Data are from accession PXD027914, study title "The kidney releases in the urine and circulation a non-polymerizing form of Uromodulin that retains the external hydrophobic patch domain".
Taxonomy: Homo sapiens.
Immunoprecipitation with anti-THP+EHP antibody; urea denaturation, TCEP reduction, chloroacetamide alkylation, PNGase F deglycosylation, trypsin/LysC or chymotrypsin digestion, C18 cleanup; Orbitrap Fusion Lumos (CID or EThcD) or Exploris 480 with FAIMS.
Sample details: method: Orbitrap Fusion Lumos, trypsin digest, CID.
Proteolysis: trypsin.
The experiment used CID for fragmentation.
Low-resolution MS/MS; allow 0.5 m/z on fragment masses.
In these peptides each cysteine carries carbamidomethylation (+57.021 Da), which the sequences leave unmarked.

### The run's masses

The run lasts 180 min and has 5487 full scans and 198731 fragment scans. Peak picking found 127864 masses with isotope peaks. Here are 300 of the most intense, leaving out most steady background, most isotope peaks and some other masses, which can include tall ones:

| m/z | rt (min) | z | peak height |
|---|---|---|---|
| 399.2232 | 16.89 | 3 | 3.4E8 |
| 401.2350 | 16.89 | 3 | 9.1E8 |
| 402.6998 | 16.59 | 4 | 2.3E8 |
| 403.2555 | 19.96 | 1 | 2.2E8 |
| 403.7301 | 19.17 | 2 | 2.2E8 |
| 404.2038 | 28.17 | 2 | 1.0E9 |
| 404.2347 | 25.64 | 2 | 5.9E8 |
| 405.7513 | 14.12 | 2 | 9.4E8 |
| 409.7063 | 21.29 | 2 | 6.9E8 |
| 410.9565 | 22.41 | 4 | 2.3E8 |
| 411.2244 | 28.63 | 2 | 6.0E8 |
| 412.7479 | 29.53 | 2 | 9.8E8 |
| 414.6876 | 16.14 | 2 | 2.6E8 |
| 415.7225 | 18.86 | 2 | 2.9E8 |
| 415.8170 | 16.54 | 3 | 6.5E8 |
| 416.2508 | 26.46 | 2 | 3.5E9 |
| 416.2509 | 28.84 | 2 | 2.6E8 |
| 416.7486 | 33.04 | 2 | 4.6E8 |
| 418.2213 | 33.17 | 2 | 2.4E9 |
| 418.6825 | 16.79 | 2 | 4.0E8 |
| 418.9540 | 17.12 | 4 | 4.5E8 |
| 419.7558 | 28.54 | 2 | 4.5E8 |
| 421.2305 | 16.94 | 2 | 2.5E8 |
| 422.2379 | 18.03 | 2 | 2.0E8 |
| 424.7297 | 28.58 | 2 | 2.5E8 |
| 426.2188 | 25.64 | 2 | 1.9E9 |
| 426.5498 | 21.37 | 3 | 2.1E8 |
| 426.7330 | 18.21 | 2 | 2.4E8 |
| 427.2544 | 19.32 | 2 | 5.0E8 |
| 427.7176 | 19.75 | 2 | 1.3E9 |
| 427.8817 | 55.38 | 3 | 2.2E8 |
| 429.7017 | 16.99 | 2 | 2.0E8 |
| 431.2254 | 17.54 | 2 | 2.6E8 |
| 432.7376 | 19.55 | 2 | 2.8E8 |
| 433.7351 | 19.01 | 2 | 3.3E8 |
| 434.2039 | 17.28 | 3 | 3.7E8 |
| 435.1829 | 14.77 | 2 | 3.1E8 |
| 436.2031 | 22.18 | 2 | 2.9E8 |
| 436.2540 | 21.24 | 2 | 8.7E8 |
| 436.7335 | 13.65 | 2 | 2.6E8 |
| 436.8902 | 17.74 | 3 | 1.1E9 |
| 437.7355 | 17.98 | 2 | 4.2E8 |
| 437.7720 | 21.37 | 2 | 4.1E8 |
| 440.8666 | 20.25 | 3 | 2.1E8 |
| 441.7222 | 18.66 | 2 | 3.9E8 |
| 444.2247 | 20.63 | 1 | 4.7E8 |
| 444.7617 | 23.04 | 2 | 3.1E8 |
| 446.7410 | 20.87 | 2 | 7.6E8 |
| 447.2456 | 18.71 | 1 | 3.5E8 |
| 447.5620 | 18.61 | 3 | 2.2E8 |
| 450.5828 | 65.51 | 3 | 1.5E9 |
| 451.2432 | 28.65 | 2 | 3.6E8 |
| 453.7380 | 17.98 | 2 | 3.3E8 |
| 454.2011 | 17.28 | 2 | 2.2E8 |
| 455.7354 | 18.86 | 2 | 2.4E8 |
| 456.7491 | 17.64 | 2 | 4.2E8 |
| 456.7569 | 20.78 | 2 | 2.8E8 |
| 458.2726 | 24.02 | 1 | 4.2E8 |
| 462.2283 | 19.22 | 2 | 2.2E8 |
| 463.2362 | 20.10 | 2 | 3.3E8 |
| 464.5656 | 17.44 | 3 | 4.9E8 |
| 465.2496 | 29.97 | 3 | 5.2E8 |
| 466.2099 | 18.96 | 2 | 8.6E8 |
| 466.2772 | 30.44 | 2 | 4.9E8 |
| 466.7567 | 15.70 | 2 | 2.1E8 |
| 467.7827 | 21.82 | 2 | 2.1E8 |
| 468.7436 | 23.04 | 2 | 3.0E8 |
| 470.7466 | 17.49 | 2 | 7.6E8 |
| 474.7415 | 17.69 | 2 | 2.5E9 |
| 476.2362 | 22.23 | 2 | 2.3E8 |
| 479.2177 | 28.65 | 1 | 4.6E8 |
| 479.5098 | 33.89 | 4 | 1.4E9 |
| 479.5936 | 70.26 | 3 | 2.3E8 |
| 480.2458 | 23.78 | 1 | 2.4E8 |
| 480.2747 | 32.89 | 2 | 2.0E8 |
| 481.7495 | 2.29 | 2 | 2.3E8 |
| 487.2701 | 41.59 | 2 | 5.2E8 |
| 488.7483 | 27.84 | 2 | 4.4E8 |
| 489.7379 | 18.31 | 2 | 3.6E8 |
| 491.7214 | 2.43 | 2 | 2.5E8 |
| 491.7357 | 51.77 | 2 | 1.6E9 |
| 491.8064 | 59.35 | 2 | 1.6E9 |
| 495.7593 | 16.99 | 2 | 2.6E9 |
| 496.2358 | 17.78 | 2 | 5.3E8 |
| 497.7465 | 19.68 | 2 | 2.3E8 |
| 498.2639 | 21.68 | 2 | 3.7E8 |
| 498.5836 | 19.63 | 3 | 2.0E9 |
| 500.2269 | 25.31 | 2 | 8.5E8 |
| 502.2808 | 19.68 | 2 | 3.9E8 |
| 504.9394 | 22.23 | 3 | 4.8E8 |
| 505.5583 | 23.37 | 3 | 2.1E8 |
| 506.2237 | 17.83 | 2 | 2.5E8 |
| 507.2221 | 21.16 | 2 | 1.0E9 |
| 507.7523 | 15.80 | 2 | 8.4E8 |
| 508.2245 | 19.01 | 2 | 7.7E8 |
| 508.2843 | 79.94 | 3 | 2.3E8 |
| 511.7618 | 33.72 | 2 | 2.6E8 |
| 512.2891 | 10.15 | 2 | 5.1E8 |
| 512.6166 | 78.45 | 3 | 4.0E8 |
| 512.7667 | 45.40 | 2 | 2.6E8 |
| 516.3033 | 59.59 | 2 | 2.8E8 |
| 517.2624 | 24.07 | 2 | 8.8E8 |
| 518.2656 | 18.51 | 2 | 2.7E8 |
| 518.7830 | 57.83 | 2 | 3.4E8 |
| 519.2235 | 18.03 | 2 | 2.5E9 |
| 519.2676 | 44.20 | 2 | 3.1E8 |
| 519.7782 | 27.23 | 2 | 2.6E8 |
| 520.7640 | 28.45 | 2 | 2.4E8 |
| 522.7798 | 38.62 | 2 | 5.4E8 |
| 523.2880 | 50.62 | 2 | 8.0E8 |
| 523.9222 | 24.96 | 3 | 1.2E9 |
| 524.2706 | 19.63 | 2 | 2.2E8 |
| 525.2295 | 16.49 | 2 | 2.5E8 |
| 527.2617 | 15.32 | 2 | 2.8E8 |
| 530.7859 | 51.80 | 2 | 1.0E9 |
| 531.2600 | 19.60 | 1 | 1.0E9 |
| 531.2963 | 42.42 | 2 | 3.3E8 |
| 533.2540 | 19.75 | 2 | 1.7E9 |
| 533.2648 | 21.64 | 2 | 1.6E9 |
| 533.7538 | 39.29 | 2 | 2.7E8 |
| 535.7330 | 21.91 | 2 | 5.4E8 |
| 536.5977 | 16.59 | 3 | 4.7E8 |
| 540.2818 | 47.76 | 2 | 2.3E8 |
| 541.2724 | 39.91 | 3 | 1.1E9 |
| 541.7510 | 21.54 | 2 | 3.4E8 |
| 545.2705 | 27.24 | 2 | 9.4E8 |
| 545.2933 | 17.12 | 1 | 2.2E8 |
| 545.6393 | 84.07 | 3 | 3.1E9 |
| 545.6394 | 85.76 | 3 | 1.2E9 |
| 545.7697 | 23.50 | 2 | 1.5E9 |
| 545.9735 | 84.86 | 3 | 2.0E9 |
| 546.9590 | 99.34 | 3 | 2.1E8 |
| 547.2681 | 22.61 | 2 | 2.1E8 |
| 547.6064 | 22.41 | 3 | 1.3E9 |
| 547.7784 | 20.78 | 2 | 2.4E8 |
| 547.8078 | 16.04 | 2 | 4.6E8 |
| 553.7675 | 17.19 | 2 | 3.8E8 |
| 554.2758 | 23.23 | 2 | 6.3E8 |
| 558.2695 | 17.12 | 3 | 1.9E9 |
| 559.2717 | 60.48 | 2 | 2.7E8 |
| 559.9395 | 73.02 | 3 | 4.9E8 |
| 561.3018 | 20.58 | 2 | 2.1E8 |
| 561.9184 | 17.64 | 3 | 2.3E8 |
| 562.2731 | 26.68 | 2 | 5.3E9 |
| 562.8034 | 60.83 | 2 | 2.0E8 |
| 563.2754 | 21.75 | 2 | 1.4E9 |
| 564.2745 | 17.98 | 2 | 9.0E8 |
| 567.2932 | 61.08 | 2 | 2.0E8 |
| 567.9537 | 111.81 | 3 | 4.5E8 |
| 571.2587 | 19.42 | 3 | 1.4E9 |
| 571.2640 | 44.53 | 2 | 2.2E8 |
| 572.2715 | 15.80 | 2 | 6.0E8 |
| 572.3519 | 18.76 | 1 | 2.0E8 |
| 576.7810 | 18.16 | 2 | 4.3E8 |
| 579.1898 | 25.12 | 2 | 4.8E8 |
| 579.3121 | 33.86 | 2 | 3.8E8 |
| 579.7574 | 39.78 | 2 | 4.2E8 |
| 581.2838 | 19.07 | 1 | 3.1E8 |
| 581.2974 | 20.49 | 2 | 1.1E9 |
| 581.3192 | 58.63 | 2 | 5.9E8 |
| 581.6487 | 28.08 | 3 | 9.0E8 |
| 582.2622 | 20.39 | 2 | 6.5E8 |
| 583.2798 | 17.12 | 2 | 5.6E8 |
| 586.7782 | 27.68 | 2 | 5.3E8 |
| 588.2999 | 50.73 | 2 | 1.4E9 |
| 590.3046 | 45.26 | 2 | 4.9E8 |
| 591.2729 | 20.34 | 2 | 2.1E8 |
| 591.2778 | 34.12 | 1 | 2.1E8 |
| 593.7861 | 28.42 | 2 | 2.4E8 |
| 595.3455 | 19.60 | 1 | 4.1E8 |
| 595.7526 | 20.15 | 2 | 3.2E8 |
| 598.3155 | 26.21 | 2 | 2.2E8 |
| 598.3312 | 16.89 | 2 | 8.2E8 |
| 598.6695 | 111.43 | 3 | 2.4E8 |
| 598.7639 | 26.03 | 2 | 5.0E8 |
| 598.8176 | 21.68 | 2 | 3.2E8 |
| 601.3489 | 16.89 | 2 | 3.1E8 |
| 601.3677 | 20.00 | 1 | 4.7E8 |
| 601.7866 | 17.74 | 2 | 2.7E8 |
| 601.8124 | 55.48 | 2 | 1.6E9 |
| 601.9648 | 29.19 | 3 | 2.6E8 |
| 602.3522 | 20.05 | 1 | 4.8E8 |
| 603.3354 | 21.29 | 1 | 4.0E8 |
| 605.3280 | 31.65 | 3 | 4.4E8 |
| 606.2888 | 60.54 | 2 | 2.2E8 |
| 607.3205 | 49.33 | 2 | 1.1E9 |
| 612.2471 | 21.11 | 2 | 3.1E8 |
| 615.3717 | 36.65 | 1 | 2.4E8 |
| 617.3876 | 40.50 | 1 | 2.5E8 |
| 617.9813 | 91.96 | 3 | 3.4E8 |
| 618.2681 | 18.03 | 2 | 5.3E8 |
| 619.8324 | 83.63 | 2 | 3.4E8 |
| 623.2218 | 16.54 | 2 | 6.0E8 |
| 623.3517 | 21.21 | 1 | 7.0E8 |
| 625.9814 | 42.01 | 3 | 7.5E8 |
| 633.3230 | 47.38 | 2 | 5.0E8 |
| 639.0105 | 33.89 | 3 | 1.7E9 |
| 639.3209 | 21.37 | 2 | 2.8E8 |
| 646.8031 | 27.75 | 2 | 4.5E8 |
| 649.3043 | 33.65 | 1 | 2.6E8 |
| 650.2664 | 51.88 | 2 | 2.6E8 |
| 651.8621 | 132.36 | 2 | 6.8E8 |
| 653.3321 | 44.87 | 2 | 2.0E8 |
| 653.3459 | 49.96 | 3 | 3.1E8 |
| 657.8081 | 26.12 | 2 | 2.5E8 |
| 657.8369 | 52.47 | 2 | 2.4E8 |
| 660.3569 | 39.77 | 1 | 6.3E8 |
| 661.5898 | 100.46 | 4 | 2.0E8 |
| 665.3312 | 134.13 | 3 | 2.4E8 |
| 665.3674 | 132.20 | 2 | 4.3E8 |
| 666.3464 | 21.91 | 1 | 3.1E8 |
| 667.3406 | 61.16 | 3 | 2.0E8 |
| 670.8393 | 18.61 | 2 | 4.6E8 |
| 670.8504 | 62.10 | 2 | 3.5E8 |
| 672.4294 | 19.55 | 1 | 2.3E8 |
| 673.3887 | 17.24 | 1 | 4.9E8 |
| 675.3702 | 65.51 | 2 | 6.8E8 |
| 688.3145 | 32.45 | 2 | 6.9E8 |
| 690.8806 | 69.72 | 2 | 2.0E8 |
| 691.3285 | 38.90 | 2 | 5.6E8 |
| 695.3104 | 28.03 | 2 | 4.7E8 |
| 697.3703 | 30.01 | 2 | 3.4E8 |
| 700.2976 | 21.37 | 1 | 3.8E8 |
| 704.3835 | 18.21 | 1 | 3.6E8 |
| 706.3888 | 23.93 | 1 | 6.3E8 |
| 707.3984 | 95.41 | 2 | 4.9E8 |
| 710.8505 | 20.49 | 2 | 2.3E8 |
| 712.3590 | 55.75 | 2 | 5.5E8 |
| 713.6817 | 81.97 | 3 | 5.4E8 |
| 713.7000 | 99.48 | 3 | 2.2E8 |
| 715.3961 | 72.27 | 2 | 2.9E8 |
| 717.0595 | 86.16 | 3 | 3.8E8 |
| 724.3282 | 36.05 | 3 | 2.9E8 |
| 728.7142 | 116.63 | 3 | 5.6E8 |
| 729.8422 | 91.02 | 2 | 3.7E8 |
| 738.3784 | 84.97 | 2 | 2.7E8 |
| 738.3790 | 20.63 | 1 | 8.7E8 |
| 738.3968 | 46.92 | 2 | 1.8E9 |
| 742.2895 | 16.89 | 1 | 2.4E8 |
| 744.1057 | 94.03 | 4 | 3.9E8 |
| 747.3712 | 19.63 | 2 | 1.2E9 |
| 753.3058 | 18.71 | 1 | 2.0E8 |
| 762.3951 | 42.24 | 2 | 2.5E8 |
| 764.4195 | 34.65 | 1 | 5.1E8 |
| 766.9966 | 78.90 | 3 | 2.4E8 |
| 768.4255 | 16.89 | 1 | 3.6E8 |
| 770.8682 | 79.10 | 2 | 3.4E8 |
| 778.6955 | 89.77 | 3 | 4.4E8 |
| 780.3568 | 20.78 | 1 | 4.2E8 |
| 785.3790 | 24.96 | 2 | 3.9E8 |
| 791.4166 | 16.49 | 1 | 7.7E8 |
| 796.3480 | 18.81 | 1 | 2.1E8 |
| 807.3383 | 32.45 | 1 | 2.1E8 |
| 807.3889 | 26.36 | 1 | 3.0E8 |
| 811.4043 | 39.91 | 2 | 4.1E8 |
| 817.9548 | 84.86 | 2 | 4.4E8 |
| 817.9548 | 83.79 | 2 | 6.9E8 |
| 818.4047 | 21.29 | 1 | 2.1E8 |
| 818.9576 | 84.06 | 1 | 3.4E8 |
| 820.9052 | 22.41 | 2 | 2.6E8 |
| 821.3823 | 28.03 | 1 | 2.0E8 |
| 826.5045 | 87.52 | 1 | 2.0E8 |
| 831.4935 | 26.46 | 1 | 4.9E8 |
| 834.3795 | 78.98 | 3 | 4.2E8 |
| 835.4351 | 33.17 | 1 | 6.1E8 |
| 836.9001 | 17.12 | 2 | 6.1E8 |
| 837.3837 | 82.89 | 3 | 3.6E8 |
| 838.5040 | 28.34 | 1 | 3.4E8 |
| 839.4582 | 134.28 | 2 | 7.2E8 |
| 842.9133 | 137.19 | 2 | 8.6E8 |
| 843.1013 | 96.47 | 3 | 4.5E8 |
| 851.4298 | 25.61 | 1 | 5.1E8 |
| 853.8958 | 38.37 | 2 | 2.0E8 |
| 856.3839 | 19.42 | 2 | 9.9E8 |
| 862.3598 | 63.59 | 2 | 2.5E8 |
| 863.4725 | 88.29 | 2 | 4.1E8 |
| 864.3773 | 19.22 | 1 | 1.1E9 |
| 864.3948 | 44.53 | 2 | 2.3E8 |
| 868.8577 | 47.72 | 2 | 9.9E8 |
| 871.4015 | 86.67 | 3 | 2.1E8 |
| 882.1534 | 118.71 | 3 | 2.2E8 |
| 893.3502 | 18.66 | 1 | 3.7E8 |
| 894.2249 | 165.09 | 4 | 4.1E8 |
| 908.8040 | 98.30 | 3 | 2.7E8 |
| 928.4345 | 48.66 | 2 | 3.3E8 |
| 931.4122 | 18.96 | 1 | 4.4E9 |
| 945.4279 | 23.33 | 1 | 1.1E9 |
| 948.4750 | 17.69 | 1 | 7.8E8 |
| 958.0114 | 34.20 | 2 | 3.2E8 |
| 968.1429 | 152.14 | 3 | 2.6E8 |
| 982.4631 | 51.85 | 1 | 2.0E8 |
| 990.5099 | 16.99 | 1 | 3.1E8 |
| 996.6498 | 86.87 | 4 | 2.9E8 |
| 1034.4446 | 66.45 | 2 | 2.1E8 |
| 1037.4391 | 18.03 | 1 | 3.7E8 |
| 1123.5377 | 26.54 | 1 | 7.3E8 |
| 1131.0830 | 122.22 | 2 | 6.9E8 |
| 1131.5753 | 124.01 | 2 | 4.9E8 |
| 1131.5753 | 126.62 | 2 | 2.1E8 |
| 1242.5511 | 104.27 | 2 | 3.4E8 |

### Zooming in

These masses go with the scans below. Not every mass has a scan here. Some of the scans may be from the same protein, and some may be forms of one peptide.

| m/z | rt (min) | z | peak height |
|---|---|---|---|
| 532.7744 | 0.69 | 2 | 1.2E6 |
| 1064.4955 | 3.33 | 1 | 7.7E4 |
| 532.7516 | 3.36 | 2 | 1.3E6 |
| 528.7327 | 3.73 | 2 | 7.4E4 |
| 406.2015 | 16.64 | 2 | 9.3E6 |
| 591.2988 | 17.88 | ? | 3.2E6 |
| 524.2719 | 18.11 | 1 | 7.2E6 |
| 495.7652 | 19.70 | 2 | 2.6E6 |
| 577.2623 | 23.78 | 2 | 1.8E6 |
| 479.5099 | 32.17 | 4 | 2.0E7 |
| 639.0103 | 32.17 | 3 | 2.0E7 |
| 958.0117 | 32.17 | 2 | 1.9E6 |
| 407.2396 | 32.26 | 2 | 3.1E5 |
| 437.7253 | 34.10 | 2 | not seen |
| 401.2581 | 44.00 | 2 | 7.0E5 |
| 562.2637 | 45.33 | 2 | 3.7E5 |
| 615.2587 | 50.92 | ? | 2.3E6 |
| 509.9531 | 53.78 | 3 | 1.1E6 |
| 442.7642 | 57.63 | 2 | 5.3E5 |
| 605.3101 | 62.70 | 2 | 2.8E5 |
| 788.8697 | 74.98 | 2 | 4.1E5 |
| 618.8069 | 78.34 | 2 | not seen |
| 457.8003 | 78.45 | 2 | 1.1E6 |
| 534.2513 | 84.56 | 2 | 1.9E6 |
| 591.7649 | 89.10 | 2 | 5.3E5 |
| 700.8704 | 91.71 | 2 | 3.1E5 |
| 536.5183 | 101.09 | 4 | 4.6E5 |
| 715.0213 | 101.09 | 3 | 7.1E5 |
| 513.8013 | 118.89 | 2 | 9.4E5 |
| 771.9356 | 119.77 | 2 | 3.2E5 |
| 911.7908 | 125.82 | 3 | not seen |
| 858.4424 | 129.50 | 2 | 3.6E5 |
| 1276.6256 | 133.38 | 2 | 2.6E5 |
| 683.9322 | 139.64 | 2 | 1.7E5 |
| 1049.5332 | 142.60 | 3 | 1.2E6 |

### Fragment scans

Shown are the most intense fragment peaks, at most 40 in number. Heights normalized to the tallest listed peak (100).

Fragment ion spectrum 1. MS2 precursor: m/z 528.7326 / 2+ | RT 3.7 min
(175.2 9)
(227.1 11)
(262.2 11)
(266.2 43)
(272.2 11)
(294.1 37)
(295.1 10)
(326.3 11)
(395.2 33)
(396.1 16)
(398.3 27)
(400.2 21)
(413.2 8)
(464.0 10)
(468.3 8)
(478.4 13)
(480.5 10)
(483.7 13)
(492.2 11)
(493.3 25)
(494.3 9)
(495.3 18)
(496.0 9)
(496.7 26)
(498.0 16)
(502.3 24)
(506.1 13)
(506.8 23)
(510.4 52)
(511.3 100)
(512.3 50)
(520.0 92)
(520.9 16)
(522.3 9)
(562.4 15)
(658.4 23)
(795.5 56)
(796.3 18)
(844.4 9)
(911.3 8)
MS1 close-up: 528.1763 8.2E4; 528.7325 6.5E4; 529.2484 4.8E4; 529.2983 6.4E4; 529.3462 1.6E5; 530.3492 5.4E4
Likeliest peptide: TCHYYANK - almost certain
Fragment matches:
495.3 → y4
658.4 → y5
795.5 → y6
398.3 → y6^2
478.4 → y7^2
262.2 → b2
520.0 → p-H2O^2

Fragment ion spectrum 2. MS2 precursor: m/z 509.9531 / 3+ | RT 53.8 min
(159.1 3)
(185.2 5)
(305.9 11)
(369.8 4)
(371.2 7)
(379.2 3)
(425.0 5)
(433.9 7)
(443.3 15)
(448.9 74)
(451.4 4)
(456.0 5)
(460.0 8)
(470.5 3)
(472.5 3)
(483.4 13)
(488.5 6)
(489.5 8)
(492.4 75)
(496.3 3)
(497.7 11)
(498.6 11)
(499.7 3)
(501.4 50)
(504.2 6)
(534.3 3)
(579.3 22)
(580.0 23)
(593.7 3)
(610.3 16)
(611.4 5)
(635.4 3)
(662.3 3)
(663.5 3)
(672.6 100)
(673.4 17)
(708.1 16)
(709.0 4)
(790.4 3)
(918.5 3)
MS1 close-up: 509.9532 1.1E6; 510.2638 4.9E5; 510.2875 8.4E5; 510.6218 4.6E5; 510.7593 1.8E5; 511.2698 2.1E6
Likeliest peptide: LAWYQQKPGLAPR - almost certain
Fragment matches:
610.3 → y6
305.9 → y6^2
369.8 → y7^2
433.9 → y8^2
497.7 → y9^2
579.3 → y10^2
672.6 → y11^2
448.9 → y11^3
708.1 → y12^2
185.2 → b2
371.2 → b3
534.3 → b4
662.3 → b5
790.4 → b6
918.5 → b7
460.0 → b7^2
496.3 → y5-NH3
489.5 → y9-NH3^2
504.2 → p-H2O^3
159.1 → imm. W
611.4 → y6+i

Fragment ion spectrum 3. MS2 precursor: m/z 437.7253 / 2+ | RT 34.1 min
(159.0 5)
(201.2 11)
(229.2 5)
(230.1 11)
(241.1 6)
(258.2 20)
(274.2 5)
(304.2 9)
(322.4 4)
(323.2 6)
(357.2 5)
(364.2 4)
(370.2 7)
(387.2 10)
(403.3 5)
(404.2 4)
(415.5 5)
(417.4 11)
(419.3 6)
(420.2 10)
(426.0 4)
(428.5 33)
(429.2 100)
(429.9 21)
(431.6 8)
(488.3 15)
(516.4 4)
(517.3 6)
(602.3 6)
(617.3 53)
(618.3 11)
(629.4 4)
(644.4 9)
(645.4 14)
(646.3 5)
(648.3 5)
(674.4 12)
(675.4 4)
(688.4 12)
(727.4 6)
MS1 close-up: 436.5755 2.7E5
Likeliest peptide: WAEALRE - almost certain
Fragment matches:
304.2 → y2
417.4 → y3
488.3 → y4
617.3 → y5
688.4 → y6
258.2 → b2
387.2 → b3
727.4 → b6
241.1 → b2-NH3
370.2 → b3-NH3
230.1 → a2
428.5 → p-H2O^2
618.3 → y5+i

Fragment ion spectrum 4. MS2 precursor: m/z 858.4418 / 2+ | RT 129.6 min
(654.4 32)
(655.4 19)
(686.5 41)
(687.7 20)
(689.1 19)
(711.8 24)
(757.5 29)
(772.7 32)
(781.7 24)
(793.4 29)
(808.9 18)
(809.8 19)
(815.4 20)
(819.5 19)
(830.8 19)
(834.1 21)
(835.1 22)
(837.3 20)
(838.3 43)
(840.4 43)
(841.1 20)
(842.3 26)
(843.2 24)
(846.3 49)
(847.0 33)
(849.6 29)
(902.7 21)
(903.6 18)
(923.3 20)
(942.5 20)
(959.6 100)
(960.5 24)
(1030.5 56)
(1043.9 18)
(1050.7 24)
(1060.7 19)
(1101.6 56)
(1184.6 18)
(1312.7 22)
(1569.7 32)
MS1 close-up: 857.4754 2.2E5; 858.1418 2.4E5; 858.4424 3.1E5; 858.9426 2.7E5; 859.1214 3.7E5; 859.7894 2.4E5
Likeliest peptide: LDSLWAAGQELQAWK - almost certain
Fragment matches:
902.7 → y7
959.6 → y8
1030.5 → y9
1101.6 → y10
686.5 → b6
757.5 → b7
942.5 → b9
1184.6 → b11
1312.7 → b12
1569.7 → b14
849.6 → p-H2O^2
960.5 → y8+i

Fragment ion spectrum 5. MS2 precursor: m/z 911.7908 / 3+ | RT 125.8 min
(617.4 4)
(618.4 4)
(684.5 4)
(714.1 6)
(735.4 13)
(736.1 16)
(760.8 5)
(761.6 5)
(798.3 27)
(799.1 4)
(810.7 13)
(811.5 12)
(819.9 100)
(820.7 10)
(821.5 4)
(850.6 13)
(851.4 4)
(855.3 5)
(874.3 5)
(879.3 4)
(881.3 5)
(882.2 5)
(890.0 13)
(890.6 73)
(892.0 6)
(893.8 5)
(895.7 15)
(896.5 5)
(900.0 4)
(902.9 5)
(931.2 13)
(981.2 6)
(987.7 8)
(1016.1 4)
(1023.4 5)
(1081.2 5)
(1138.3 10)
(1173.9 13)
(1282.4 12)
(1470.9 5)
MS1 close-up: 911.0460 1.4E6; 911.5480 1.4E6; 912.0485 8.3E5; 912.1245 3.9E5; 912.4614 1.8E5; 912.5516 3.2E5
Likeliest peptide: VAGCADDALAGLVACNPNLQLLQGHR - highly likely
Fragment matches:
760.8 → y13^2
810.7 → y14^2
895.7 → y16^2
931.2 → y17^2
987.7 → y18^2
1023.4 → y19^2
1138.3 → y21^2
1173.9 → y22^2
1282.4 → y24^2
819.9 → b17-H2O^2

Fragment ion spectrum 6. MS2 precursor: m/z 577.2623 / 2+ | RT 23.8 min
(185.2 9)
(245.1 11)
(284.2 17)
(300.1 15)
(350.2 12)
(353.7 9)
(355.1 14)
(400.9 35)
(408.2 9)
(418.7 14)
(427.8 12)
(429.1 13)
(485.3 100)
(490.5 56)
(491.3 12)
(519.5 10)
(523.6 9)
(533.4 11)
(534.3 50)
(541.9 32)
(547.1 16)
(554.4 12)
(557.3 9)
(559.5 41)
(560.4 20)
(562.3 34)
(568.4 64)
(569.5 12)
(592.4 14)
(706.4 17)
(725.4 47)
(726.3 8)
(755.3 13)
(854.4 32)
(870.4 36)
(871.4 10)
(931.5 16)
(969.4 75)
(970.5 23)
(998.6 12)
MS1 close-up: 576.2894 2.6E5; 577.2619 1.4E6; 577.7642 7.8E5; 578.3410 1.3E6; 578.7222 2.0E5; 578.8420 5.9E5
Likeliest peptide: ALDEYYDKH - almost certain
Fragment matches:
284.2 → y2
562.3 → y4
725.4 → y5
854.4 → y6
427.8 → y6^2
969.4 → y7
485.3 → y7^2
541.9 → y8^2
185.2 → b2
300.1 → b3
429.1 → b4
592.4 → b5
755.3 → b6
870.4 → b7
998.6 → b8
568.4 → p-H2O^2
726.3 → y5+i
871.4 → b7+i
970.5 → y7+i

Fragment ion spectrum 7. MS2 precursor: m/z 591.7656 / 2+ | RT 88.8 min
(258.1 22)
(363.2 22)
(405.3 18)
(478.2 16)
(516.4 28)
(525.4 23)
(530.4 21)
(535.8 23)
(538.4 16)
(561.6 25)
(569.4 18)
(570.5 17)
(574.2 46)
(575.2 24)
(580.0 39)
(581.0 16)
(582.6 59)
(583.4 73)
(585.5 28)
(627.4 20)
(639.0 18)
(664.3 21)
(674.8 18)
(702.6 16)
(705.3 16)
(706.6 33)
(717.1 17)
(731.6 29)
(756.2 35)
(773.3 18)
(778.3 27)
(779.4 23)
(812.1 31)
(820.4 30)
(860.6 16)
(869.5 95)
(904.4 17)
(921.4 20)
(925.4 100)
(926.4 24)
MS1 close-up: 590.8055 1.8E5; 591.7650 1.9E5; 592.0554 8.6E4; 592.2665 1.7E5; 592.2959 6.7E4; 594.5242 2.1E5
Likeliest peptide: WAFNWDTKD - almost certain
Fragment matches:
363.2 → y3
478.2 → y4
664.3 → y5
778.3 → y6
925.4 → y7
258.1 → b2
405.3 → b3
705.3 → b5
820.4 → b6
921.4 → b7
525.4 → b8^2
904.4 → b7-NH3
582.6 → p-H2O^2
926.4 → y7+i

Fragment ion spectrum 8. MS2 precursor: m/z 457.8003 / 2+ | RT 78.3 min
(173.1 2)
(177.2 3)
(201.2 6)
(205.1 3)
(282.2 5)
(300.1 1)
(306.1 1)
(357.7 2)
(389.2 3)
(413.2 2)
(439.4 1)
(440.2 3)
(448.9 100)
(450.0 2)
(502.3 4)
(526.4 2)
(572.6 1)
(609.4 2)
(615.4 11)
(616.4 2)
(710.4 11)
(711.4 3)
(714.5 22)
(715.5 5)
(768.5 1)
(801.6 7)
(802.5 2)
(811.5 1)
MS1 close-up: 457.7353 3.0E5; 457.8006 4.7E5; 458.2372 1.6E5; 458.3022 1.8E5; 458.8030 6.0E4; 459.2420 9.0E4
Likeliest peptide: LSVLLLEK - almost certain
Fragment matches:
389.2 → y3
502.3 → y4
615.4 → y5
714.5 → y6
801.6 → y7
201.2 → b2
413.2 → b4
526.4 → b5
768.5 → b7
282.2 → b3-H2O
173.1 → a2
448.9 → p-H2O^2
616.4 → y5+i
715.5 → y6+i
802.5 → y7+i

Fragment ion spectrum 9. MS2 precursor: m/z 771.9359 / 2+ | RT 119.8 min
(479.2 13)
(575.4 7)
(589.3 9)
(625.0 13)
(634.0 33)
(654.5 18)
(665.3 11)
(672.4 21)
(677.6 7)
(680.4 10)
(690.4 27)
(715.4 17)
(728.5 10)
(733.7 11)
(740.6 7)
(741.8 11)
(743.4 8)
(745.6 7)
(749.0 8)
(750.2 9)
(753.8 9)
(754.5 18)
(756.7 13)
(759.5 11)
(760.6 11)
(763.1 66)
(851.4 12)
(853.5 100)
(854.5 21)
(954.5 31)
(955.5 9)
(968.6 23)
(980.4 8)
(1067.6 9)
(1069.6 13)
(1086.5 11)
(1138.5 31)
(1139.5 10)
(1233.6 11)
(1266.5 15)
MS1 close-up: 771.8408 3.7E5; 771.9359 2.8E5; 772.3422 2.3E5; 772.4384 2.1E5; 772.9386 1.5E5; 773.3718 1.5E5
Likeliest peptide: FSIQLTPGGGPLSLR - highly likely
Fragment matches:
756.7 → y8
853.5 → y9
954.5 → y10
1067.6 → y11
589.3 → b5
690.4 → b6
672.4 → b6-H2O
759.5 → a7
763.1 → p-H2O^2
854.5 → y9+i
955.5 → y10+i

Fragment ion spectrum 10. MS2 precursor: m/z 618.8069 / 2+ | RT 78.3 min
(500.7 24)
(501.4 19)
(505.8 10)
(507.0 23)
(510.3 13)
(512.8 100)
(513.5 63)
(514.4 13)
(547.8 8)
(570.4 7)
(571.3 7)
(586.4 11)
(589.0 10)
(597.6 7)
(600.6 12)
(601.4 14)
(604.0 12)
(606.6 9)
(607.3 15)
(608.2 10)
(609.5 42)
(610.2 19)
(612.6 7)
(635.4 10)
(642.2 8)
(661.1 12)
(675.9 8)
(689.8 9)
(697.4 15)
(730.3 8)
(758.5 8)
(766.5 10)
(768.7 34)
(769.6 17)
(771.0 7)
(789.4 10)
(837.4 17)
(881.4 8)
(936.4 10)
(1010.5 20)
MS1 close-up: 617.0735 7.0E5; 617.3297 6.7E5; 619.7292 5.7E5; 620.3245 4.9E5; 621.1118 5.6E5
Likeliest peptide: LLEDMQNAFR - almost certain
Fragment matches:
635.4 → y5
766.5 → y6
881.4 → y7
1010.5 → y8
505.8 → y8^2
730.3 → b6
609.5 → p-H2O^2

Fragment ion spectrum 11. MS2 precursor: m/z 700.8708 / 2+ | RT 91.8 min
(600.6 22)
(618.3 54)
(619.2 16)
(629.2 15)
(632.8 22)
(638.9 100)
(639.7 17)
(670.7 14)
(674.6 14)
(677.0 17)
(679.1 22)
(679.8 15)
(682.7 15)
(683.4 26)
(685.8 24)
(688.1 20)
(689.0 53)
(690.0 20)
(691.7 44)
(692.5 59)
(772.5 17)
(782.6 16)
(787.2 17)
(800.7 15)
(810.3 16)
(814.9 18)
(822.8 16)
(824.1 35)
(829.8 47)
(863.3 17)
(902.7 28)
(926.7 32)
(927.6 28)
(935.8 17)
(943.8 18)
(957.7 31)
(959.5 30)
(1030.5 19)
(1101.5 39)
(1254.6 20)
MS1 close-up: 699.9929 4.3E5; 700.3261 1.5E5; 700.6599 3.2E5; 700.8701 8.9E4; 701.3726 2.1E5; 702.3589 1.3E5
Against scan 4, the neutral mass is about 315.14 Da lighter. Shared peaks include scan 4's y8, y9 and y10. Shifted by that mass: that scan's b14 to 1254.6 (b11 here).
Likeliest peptide: LWAAGQELQAWK - more likely than not
Fragment matches:
959.5 → y8
1030.5 → y9
1101.5 → y10
1254.6 → b11
691.7 → p-H2O^2

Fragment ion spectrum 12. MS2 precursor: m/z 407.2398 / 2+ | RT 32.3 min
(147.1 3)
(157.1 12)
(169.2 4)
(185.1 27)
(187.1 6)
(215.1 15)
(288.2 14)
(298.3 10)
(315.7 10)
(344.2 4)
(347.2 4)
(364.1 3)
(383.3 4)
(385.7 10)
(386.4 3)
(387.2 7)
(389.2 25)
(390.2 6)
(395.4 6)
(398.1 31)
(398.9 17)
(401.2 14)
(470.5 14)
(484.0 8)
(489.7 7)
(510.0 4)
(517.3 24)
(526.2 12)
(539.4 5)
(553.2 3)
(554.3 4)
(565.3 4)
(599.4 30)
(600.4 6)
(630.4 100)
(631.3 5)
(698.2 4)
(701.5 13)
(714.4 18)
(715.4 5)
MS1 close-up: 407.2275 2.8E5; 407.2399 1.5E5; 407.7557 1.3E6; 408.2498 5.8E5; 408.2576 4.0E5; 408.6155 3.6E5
Likeliest peptide: VDEPLLK - almost certain
Fragment matches:
147.1 → y1
470.5 → y4
599.4 → y5
714.4 → y6
215.1 → b2
344.2 → b3
554.3 → b5
187.1 → a2
398.1 → p-H2O^2
600.4 → y5+i
715.4 → y6+i

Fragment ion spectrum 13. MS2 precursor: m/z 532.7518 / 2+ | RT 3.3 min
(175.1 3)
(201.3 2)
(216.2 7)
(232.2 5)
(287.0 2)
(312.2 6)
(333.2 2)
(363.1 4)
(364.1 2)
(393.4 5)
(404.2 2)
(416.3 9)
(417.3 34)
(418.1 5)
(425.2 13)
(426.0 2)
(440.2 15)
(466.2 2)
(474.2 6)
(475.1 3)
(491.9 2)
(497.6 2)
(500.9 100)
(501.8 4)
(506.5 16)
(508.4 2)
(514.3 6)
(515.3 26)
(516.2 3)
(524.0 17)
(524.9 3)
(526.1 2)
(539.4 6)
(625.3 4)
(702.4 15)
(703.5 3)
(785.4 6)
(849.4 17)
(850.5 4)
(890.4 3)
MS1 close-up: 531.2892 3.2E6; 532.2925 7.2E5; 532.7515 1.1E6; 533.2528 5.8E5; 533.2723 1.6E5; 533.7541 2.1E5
Likeliest peptide: SQM[Oxidation]YVQHR - almost certain
Fragment matches:
175.1 → y1
312.2 → y2
440.2 → y3
539.4 → y4
702.4 → y5
849.4 → y6
425.2 → y6^2
216.2 → b2
363.1 → b3
625.3 → b5
890.4 → b7
524.0 → p-H2O^2
703.5 → y5+i
850.5 → y6+i

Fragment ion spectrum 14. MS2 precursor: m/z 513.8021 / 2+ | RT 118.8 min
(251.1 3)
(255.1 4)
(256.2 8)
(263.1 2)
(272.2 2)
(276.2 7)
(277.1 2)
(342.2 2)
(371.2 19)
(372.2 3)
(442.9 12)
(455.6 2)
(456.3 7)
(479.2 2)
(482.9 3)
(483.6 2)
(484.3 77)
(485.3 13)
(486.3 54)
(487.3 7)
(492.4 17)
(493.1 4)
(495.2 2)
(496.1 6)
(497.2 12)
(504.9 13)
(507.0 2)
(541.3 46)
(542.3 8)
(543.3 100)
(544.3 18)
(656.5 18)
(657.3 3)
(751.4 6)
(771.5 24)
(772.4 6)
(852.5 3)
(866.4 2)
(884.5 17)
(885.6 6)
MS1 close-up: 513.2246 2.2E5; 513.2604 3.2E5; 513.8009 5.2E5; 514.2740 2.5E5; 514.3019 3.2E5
Likeliest peptide: [Carbamyl]-VLDLGPITR - highly likely
Fragment matches:
276.2 → y2
486.3 → y4
543.3 → y5
656.5 → y6
771.5 → y7
884.5 → y8
442.9 → y8^2
256.2 → b2
371.2 → b3
484.3 → b4
541.3 → b5
751.4 → b7
852.5 → b8
456.3 → a4
504.9 → p-H2O^2
485.3 → b4+i
487.3 → y4+i
542.3 → b5+i
544.3 → y5+i
657.3 → y6+i
772.4 → y7+i
885.6 → y8+i

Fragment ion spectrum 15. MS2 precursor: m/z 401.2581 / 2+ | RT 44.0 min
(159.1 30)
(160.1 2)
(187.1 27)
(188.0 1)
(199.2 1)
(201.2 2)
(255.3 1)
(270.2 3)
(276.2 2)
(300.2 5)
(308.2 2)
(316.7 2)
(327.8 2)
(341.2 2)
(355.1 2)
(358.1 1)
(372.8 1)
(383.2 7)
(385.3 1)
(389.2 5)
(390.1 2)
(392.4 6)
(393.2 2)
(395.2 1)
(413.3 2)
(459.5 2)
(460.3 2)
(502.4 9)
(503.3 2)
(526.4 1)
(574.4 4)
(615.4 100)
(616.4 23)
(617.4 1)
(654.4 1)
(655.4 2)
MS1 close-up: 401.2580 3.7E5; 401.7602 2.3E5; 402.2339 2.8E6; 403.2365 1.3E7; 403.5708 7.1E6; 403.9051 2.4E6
Relative to scan 8, this peptide measures about 113.08 Da lighter. The peaks in common include that scan's y3, y4 and y5. Shifted by that mass: that scan's b4 to 300.2 (b3 here), b5 to 413.3 (b4 here).
Likeliest peptide: SVLLLEK - almost certain
Fragment matches:
389.2 → y3
502.4 → y4
615.4 → y5
187.1 → b2
300.2 → b3
413.3 → b4
159.1 → a2
392.4 → p-H2O^2
503.3 → y4+i
616.4 → y5+i

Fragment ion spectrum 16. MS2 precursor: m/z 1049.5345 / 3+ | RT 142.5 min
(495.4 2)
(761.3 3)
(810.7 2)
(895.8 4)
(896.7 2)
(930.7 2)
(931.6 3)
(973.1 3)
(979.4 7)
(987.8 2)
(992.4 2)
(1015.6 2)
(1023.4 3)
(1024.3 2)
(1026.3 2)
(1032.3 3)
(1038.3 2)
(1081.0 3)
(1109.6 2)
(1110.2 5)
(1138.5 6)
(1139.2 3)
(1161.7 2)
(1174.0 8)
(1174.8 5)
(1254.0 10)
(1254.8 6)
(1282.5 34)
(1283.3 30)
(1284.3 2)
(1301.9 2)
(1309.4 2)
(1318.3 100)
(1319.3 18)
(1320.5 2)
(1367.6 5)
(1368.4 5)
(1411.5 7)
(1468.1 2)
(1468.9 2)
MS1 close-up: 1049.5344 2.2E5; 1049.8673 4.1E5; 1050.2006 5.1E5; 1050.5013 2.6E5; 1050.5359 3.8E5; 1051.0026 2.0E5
Relative to scan 5, the neutral mass is about 413.23 Da heavier. Recurring here: that scan's y14^2, y16^2, y18^2, y19^2 and y24^2.
Likeliest peptide: LVNSVAGCADDALAGLVACNPNLQLLQGHR - highly likely
Fragment matches:
810.7 → y14^2
895.8 → y16^2
987.8 → y18^2
1023.4 → y19^2
1254.0 → y23^2
1282.5 → y24^2
495.4 → b5-H2O

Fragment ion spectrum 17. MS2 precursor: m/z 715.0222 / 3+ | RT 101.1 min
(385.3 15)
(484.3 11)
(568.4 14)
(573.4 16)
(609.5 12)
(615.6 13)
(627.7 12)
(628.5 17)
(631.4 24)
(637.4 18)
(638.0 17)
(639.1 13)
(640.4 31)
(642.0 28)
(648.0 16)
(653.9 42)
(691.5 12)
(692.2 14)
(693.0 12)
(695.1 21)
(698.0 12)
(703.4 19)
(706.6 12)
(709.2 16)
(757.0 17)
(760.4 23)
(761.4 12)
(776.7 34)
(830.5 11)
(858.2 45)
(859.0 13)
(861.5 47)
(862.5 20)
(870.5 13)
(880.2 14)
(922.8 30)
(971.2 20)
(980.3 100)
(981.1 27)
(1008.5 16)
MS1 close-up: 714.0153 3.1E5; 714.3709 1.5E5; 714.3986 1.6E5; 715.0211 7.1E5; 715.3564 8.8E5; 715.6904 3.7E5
Against scan 6, the neutral mass is about 989.53 Da heavier. Recurring here: that scan's b7. Moved by the same mass, divided by the ion's charge: scan 6's y6^2 to 922.8 (y14^2 here), y7^2 to 980.3 (y15^2 here).
Likeliest peptide: ALDEYYDKHFTEFVPLR - almost certain
Fragment matches:
385.3 → y3
484.3 → y4
631.4 → y5
760.4 → y6
861.5 → y7
1008.5 → y8
573.4 → y9^2
637.4 → y10^2
695.1 → y11^2
776.7 → y12^2
858.2 → y13^2
922.8 → y14^2
980.3 → y15^2
653.9 → y15^3
870.5 → b7
568.4 → b9^2
642.0 → b10^2
692.2 → b11^2
757.0 → b12^2
830.5 → b13^2
880.2 → b14^2
709.2 → p-H2O^3
761.4 → y6+i
862.5 → y7+i

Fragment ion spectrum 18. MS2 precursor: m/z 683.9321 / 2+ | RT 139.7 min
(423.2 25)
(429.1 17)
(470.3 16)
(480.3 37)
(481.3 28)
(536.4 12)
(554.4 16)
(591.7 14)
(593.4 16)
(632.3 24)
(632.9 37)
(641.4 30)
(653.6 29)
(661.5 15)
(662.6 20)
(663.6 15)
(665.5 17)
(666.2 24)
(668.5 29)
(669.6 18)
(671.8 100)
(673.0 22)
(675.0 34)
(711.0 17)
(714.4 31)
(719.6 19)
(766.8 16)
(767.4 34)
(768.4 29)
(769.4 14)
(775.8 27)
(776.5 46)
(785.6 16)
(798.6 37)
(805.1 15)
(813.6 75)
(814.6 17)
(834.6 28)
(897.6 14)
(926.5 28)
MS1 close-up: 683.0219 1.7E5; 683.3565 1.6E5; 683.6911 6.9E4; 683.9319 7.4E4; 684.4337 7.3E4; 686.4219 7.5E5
Relative to scan 12, the neutral mass is about 553.38 Da heavier. The peaks in common include that scan's y4 and y6. Shifted by that mass: that scan's b3 to 897.6 (b8 here).
Likeliest peptide: LTLLLVDEPLLK - more likely than not
Fragment matches:
470.3 → y4
714.4 → y6
813.6 → y7
926.5 → y8
554.4 → b5
653.6 → b6
897.6 → b8
423.2 → b4-H2O
536.4 → b5-H2O
675.0 → p-H2O^2
814.6 → y7+i

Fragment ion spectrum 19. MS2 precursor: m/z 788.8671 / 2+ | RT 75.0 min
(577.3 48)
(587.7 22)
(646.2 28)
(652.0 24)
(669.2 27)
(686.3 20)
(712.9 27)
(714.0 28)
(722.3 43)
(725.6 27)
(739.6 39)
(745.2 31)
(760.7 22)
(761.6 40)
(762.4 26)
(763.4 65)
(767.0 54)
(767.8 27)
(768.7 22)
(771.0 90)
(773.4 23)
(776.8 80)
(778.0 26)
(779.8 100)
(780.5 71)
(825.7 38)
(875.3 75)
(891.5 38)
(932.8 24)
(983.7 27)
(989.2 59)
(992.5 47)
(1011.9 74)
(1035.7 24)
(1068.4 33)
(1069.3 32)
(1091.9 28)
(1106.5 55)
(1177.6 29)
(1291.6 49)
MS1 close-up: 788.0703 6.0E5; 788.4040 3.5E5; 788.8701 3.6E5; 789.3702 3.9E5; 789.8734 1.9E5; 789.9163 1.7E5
Likeliest peptide: VWNANTQWCLER - almost certain
Fragment matches:
577.3 → y4
763.4 → y5
891.5 → y6
992.5 → y7
1106.5 → y8
1177.6 → y9
1291.6 → y10
646.2 → y10^2
739.6 → y11^2
686.3 → b6
779.8 → p-H2O^2

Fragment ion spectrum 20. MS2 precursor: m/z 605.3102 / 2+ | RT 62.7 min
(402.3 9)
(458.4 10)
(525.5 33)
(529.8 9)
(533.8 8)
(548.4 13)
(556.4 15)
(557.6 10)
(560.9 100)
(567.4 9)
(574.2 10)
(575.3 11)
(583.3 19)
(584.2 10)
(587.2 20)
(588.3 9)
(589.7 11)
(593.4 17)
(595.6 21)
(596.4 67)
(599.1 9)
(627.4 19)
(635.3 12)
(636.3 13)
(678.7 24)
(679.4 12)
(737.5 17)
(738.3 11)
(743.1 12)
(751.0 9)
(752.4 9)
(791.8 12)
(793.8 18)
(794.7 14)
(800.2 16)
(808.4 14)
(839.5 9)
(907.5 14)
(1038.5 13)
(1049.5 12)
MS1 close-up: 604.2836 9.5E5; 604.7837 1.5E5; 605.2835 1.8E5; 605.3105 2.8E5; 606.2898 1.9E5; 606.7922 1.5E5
Likeliest peptide: LEQPDPGAVAAAA - almost certain
Fragment matches:
402.3 → y5
627.4 → y8
839.5 → y10
583.3 → b5
737.5 → b7
808.4 → b8
907.5 → b9
1049.5 → b11
596.4 → p-H2O^2

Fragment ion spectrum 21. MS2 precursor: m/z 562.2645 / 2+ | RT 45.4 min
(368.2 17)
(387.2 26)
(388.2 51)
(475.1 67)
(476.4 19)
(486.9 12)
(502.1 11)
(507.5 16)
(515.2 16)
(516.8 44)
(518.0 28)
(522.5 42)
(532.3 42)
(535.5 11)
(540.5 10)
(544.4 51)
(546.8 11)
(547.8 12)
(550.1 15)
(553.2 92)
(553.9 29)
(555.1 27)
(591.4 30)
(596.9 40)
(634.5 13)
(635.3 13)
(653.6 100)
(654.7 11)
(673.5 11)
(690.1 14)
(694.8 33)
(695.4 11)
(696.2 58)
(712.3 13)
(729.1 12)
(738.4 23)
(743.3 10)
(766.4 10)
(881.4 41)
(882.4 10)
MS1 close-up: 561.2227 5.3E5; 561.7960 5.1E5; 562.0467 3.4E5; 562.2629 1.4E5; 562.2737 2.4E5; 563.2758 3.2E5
Likeliest peptide: LEDMQNAFR - more likely than not
Fragment matches:
766.4 → y6
881.4 → y7
553.2 → p-H2O^2
882.4 → y7+i

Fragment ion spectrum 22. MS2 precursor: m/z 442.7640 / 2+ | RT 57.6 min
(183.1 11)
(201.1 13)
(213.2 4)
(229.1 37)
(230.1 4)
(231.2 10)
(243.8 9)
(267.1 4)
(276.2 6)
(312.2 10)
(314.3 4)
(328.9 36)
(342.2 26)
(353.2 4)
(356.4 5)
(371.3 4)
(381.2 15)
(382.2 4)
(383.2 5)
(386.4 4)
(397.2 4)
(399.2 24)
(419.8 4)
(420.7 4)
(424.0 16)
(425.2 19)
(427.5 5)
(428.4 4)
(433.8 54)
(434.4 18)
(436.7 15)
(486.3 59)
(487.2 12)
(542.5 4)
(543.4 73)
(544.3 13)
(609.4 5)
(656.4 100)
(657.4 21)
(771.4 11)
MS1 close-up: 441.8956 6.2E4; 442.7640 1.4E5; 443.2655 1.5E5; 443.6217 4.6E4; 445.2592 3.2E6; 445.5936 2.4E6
Relative to scan 14, the neutral mass is about 142.08 Da lighter. Recurring here: that scan's y2, y4, y5, y6 and y7. Shifted by that mass: that scan's b3 to 229.1 (b2 here), b4 to 342.2 (b3 here), b5 to 399.2 (b4 here), b7 to 609.4 (b6 here).
Likeliest peptide: LDLGPITR - almost certain
Fragment matches:
276.2 → y2
486.3 → y4
243.8 → y4^2
543.4 → y5
656.4 → y6
328.9 → y6^2
771.4 → y7
386.4 → y7^2
229.1 → b2
342.2 → b3
399.2 → b4
609.4 → b6
381.2 → b4-H2O
201.1 → a2
314.3 → a3
433.8 → p-H2O^2
487.2 → y4+i
544.3 → y5+i
657.4 → y6+i

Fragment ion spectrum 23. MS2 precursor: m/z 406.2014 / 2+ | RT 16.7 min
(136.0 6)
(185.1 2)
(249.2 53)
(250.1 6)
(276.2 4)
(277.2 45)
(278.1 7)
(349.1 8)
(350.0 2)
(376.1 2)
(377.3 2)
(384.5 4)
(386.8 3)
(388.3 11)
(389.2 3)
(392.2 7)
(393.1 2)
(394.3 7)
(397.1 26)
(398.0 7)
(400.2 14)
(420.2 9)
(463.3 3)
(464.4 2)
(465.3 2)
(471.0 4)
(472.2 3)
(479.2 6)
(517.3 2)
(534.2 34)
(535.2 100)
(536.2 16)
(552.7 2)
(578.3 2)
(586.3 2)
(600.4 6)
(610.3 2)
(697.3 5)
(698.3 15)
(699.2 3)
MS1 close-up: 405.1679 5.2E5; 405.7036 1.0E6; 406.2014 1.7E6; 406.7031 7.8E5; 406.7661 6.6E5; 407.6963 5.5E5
Likeliest peptide: IYDASSR - highly likely
Fragment matches:
349.1 → y3
420.2 → y4
535.2 → y5
698.3 → y6
277.2 → b2
392.2 → b3
463.3 → b4
249.2 → a2
397.1 → p-H2O^2
136.0 → imm. Y
393.1 → b3+i
536.2 → y5+i
699.2 → y6+i

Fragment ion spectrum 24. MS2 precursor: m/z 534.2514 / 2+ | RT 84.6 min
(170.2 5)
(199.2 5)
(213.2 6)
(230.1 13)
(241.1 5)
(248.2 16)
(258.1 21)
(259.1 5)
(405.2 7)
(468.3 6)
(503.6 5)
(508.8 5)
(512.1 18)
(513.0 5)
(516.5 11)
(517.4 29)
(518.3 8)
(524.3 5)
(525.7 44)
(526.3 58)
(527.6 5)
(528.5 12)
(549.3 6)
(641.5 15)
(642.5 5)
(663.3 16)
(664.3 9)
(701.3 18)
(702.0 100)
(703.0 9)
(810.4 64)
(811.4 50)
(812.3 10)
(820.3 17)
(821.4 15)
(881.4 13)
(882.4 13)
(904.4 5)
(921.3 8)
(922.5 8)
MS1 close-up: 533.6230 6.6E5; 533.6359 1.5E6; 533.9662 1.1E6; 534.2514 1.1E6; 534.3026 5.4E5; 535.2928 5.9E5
Compared with scan 7, this peptide measures about 115.03 Da lighter. Recurring here: scan 7's b2, b3, b6 and b7. Moved by the same mass: that scan's y3 to 248.2 (y2 here), y5 to 549.3 (y4 here), y6 to 663.3 (y5 here), y7 to 810.4 (y6 here).
Likeliest peptide: WAFNWDTK - almost certain
Fragment matches:
248.2 → y2
549.3 → y4
663.3 → y5
810.4 → y6
881.4 → y7
258.1 → b2
405.2 → b3
820.3 → b6
921.3 → b7
241.1 → b2-NH3
904.4 → b7-NH3
230.1 → a2 or y2-H2O
525.7 → p-H2O^2
664.3 → y5+i

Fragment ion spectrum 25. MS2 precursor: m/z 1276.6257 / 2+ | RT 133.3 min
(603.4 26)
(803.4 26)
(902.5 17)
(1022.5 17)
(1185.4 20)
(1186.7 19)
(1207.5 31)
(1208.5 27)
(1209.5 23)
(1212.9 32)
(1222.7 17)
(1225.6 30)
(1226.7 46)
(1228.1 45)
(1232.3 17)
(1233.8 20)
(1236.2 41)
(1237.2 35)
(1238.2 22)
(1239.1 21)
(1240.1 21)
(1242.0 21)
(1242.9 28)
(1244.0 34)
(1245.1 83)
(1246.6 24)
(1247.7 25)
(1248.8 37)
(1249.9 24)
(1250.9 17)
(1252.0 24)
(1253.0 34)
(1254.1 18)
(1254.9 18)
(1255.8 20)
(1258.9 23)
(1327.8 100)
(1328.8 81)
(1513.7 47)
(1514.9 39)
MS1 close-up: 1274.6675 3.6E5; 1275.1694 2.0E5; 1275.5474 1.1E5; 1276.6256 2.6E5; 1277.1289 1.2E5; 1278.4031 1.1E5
Likeliest peptide: not identified

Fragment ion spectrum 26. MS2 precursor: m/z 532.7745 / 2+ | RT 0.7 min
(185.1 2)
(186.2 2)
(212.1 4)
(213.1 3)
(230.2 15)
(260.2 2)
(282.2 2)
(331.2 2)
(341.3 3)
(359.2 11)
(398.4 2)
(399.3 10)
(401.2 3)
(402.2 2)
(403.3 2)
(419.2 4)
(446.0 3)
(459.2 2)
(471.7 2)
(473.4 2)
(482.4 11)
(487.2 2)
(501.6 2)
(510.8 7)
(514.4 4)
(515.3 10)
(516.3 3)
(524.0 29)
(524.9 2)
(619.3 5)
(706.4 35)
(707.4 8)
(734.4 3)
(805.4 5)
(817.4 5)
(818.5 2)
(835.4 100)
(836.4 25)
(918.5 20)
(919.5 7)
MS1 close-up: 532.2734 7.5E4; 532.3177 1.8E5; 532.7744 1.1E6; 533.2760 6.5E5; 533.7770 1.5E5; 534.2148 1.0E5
Likeliest peptide: TKESCQAIK - almost certain
Fragment matches:
260.2 → y2
619.3 → y5
706.4 → y6
835.4 → y7
482.4 → y8^2
230.2 → b2
359.2 → b3
734.4 → b6
805.4 → b7
918.5 → b8
817.4 → y7-H2O
212.1 → b2-H2O
341.3 → b3-H2O
524.0 → p-H2O^2
707.4 → y6+i
836.4 → y7+i
919.5 → b8+i

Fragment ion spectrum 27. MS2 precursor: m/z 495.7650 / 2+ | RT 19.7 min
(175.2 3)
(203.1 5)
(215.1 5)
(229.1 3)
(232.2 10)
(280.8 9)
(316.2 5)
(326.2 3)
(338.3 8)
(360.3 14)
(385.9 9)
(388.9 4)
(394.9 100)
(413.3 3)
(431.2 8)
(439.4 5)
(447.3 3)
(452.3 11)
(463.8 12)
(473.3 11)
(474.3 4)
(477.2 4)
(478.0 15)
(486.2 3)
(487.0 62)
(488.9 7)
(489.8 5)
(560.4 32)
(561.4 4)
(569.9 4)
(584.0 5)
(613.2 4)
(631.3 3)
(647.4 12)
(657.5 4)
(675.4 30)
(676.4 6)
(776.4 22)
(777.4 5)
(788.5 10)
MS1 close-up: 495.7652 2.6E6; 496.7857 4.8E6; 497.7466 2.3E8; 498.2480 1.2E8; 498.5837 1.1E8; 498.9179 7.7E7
Likeliest peptide: SDLDSLKGR - almost certain
Fragment matches:
232.2 → y2
360.3 → y3
473.3 → y4
560.4 → y5
280.8 → y5^2
675.4 → y6
338.3 → y6^2
788.5 → y7
394.9 → y7^2
452.3 → y8^2
203.1 → b2
316.2 → b3
431.2 → b4
631.3 → b6
215.1 → y2-NH3
657.5 → y6-H2O
385.9 → y7-H2O^2
413.3 → b4-H2O
487.0 → p-H2O^2
474.3 → y4+i
561.4 → y5+i
676.4 → y6+i

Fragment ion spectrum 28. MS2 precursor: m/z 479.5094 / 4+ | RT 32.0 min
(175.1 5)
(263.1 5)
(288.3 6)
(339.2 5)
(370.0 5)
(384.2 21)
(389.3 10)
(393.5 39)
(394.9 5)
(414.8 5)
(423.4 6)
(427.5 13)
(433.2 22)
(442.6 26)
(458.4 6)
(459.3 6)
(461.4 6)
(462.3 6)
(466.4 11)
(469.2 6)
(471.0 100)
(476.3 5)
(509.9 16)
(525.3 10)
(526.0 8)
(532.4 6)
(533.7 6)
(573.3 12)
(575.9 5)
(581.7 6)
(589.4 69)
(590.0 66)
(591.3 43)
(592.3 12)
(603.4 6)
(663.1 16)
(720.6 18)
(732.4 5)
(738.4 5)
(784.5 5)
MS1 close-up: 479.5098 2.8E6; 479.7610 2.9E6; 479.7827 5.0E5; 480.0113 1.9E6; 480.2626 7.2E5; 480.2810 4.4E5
Likeliest peptide: TARPPLREQQFN[Deamidated]STIR - highly likely
Fragment matches:
175.1 → y1
288.3 → y2
389.3 → y3
476.3 → y4
591.3 → y5
738.4 → y6
370.0 → y6^2
427.5 → y10^3
461.4 → b8^2
525.3 → b9^2
589.4 → b10^2
393.5 → b10^3
663.1 → b11^2
442.6 → b11^3
720.6 → b12^2
509.9 → b13^3
573.3 → y5-H2O
592.3 → y5+i

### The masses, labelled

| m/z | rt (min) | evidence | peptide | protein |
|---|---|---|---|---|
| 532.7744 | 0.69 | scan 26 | TKESCQAIK | HYAL1 |
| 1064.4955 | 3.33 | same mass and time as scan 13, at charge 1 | SQM[Oxidation]YVQHR | HYAL1 |
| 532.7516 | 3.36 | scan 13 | SQM[Oxidation]YVQHR | HYAL1 |
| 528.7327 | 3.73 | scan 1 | TCHYYANK | COL4A2 |
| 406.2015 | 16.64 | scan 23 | IYDASSR | IGKV3D-20 |
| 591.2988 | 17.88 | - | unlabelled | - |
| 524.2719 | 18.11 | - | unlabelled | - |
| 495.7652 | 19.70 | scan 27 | SDLDSLKGR | TKFC |
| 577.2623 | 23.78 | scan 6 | ALDEYYDKH | ATP6V1A |
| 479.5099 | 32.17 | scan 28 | TARPPLREQQFN[Deamidated]STIR | - |
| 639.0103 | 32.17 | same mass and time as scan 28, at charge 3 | TARPPLREQQFN[Deamidated]STIR | - |
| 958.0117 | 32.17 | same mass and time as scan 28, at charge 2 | TARPPLREQQFN[Deamidated]STIR | - |
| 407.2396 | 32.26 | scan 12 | VDEPLLK | TKFC |
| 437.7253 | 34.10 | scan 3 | WAEALRE | ATP6V1A |
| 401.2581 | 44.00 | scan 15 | SVLLLEK | TKFC |
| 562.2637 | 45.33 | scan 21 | LEDMQNAFR (uncertain) | ATP6V1A, if the peptide is right |
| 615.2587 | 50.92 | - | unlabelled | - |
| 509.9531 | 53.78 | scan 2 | LAWYQQKPGLAPR | IGKV3D-20 |
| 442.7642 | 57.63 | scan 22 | LDLGPITR | GP2 |
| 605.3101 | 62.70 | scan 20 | LEQPDPGAVAAAA | TKFC |
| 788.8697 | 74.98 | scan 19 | VWNANTQWCLER | HYAL1 |
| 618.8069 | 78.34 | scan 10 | LLEDMQNAFR | ATP6V1A |
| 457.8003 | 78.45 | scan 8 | LSVLLLEK | TKFC |
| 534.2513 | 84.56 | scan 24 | WAFNWDTK | HYAL1 |
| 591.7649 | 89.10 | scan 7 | WAFNWDTKD | HYAL1 |
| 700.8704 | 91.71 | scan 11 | LWAAGQELQAWK (uncertain) | TKFC, if the peptide is right |
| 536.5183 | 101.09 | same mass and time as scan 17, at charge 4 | ALDEYYDKHFTEFVPLR | ATP6V1A |
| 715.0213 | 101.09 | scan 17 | ALDEYYDKHFTEFVPLR | ATP6V1A |
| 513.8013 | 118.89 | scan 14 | [Carbamyl]-VLDLGPITR | GP2 |
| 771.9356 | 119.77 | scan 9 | FSIQLTPGGGPLSLR | HYAL1 |
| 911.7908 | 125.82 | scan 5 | VAGCADDALAGLVACNPNLQLLQGHR | TKFC |
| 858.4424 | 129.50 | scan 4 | LDSLWAAGQELQAWK | TKFC |
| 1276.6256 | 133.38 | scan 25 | unlabelled | - |
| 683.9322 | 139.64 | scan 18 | LTLLLVDEPLLK (uncertain) | TKFC, if the peptide is right |
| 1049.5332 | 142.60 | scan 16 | LVNSVAGCADDALAGLVACNPNLQLLQGHR | TKFC |

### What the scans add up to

- Scans 2 and 23: 2 peptides of Immunoglobulin kappa variable 3D-20 (IGKV3D-20, A0A0C4DH25). These scans cover residues 54-66 and 69-75 of its 116 residues.
- Scans 3, 6, 10 and 17: 4 peptides of V-type proton ATPase catalytic subunit A (ATP6V1A, P38606). These scans cover residues 354-360, 460-476 and 604-613 of its 617 residues. Scan 21 may belong here too.
- Scans 4, 5, 8, 12, 15, 16, 20 and 27: 8 peptides of Triokinase/FMN cyclase (TKFC, Q3LXA3). These scans cover residues 6-35, 40-48, 319-325, 435-442, 496-510 and 552-564 of its 575 residues. Scans 11 and 18 may belong here too.
- Scans 7, 9, 13, 19, 24 and 26: 6 peptides of Hyaluronidase-1 (HYAL1, Q12794). These scans cover residues 35-46, 137-145, 258-265, 329-337 and 387-401 of its 435 residues.
- Scans 14 and 22: 2 peptides of Pancreatic secretory granule membrane major glycoprotein GP2 (GP2, P55259). These scans cover residues 494-502 of its 537 residues.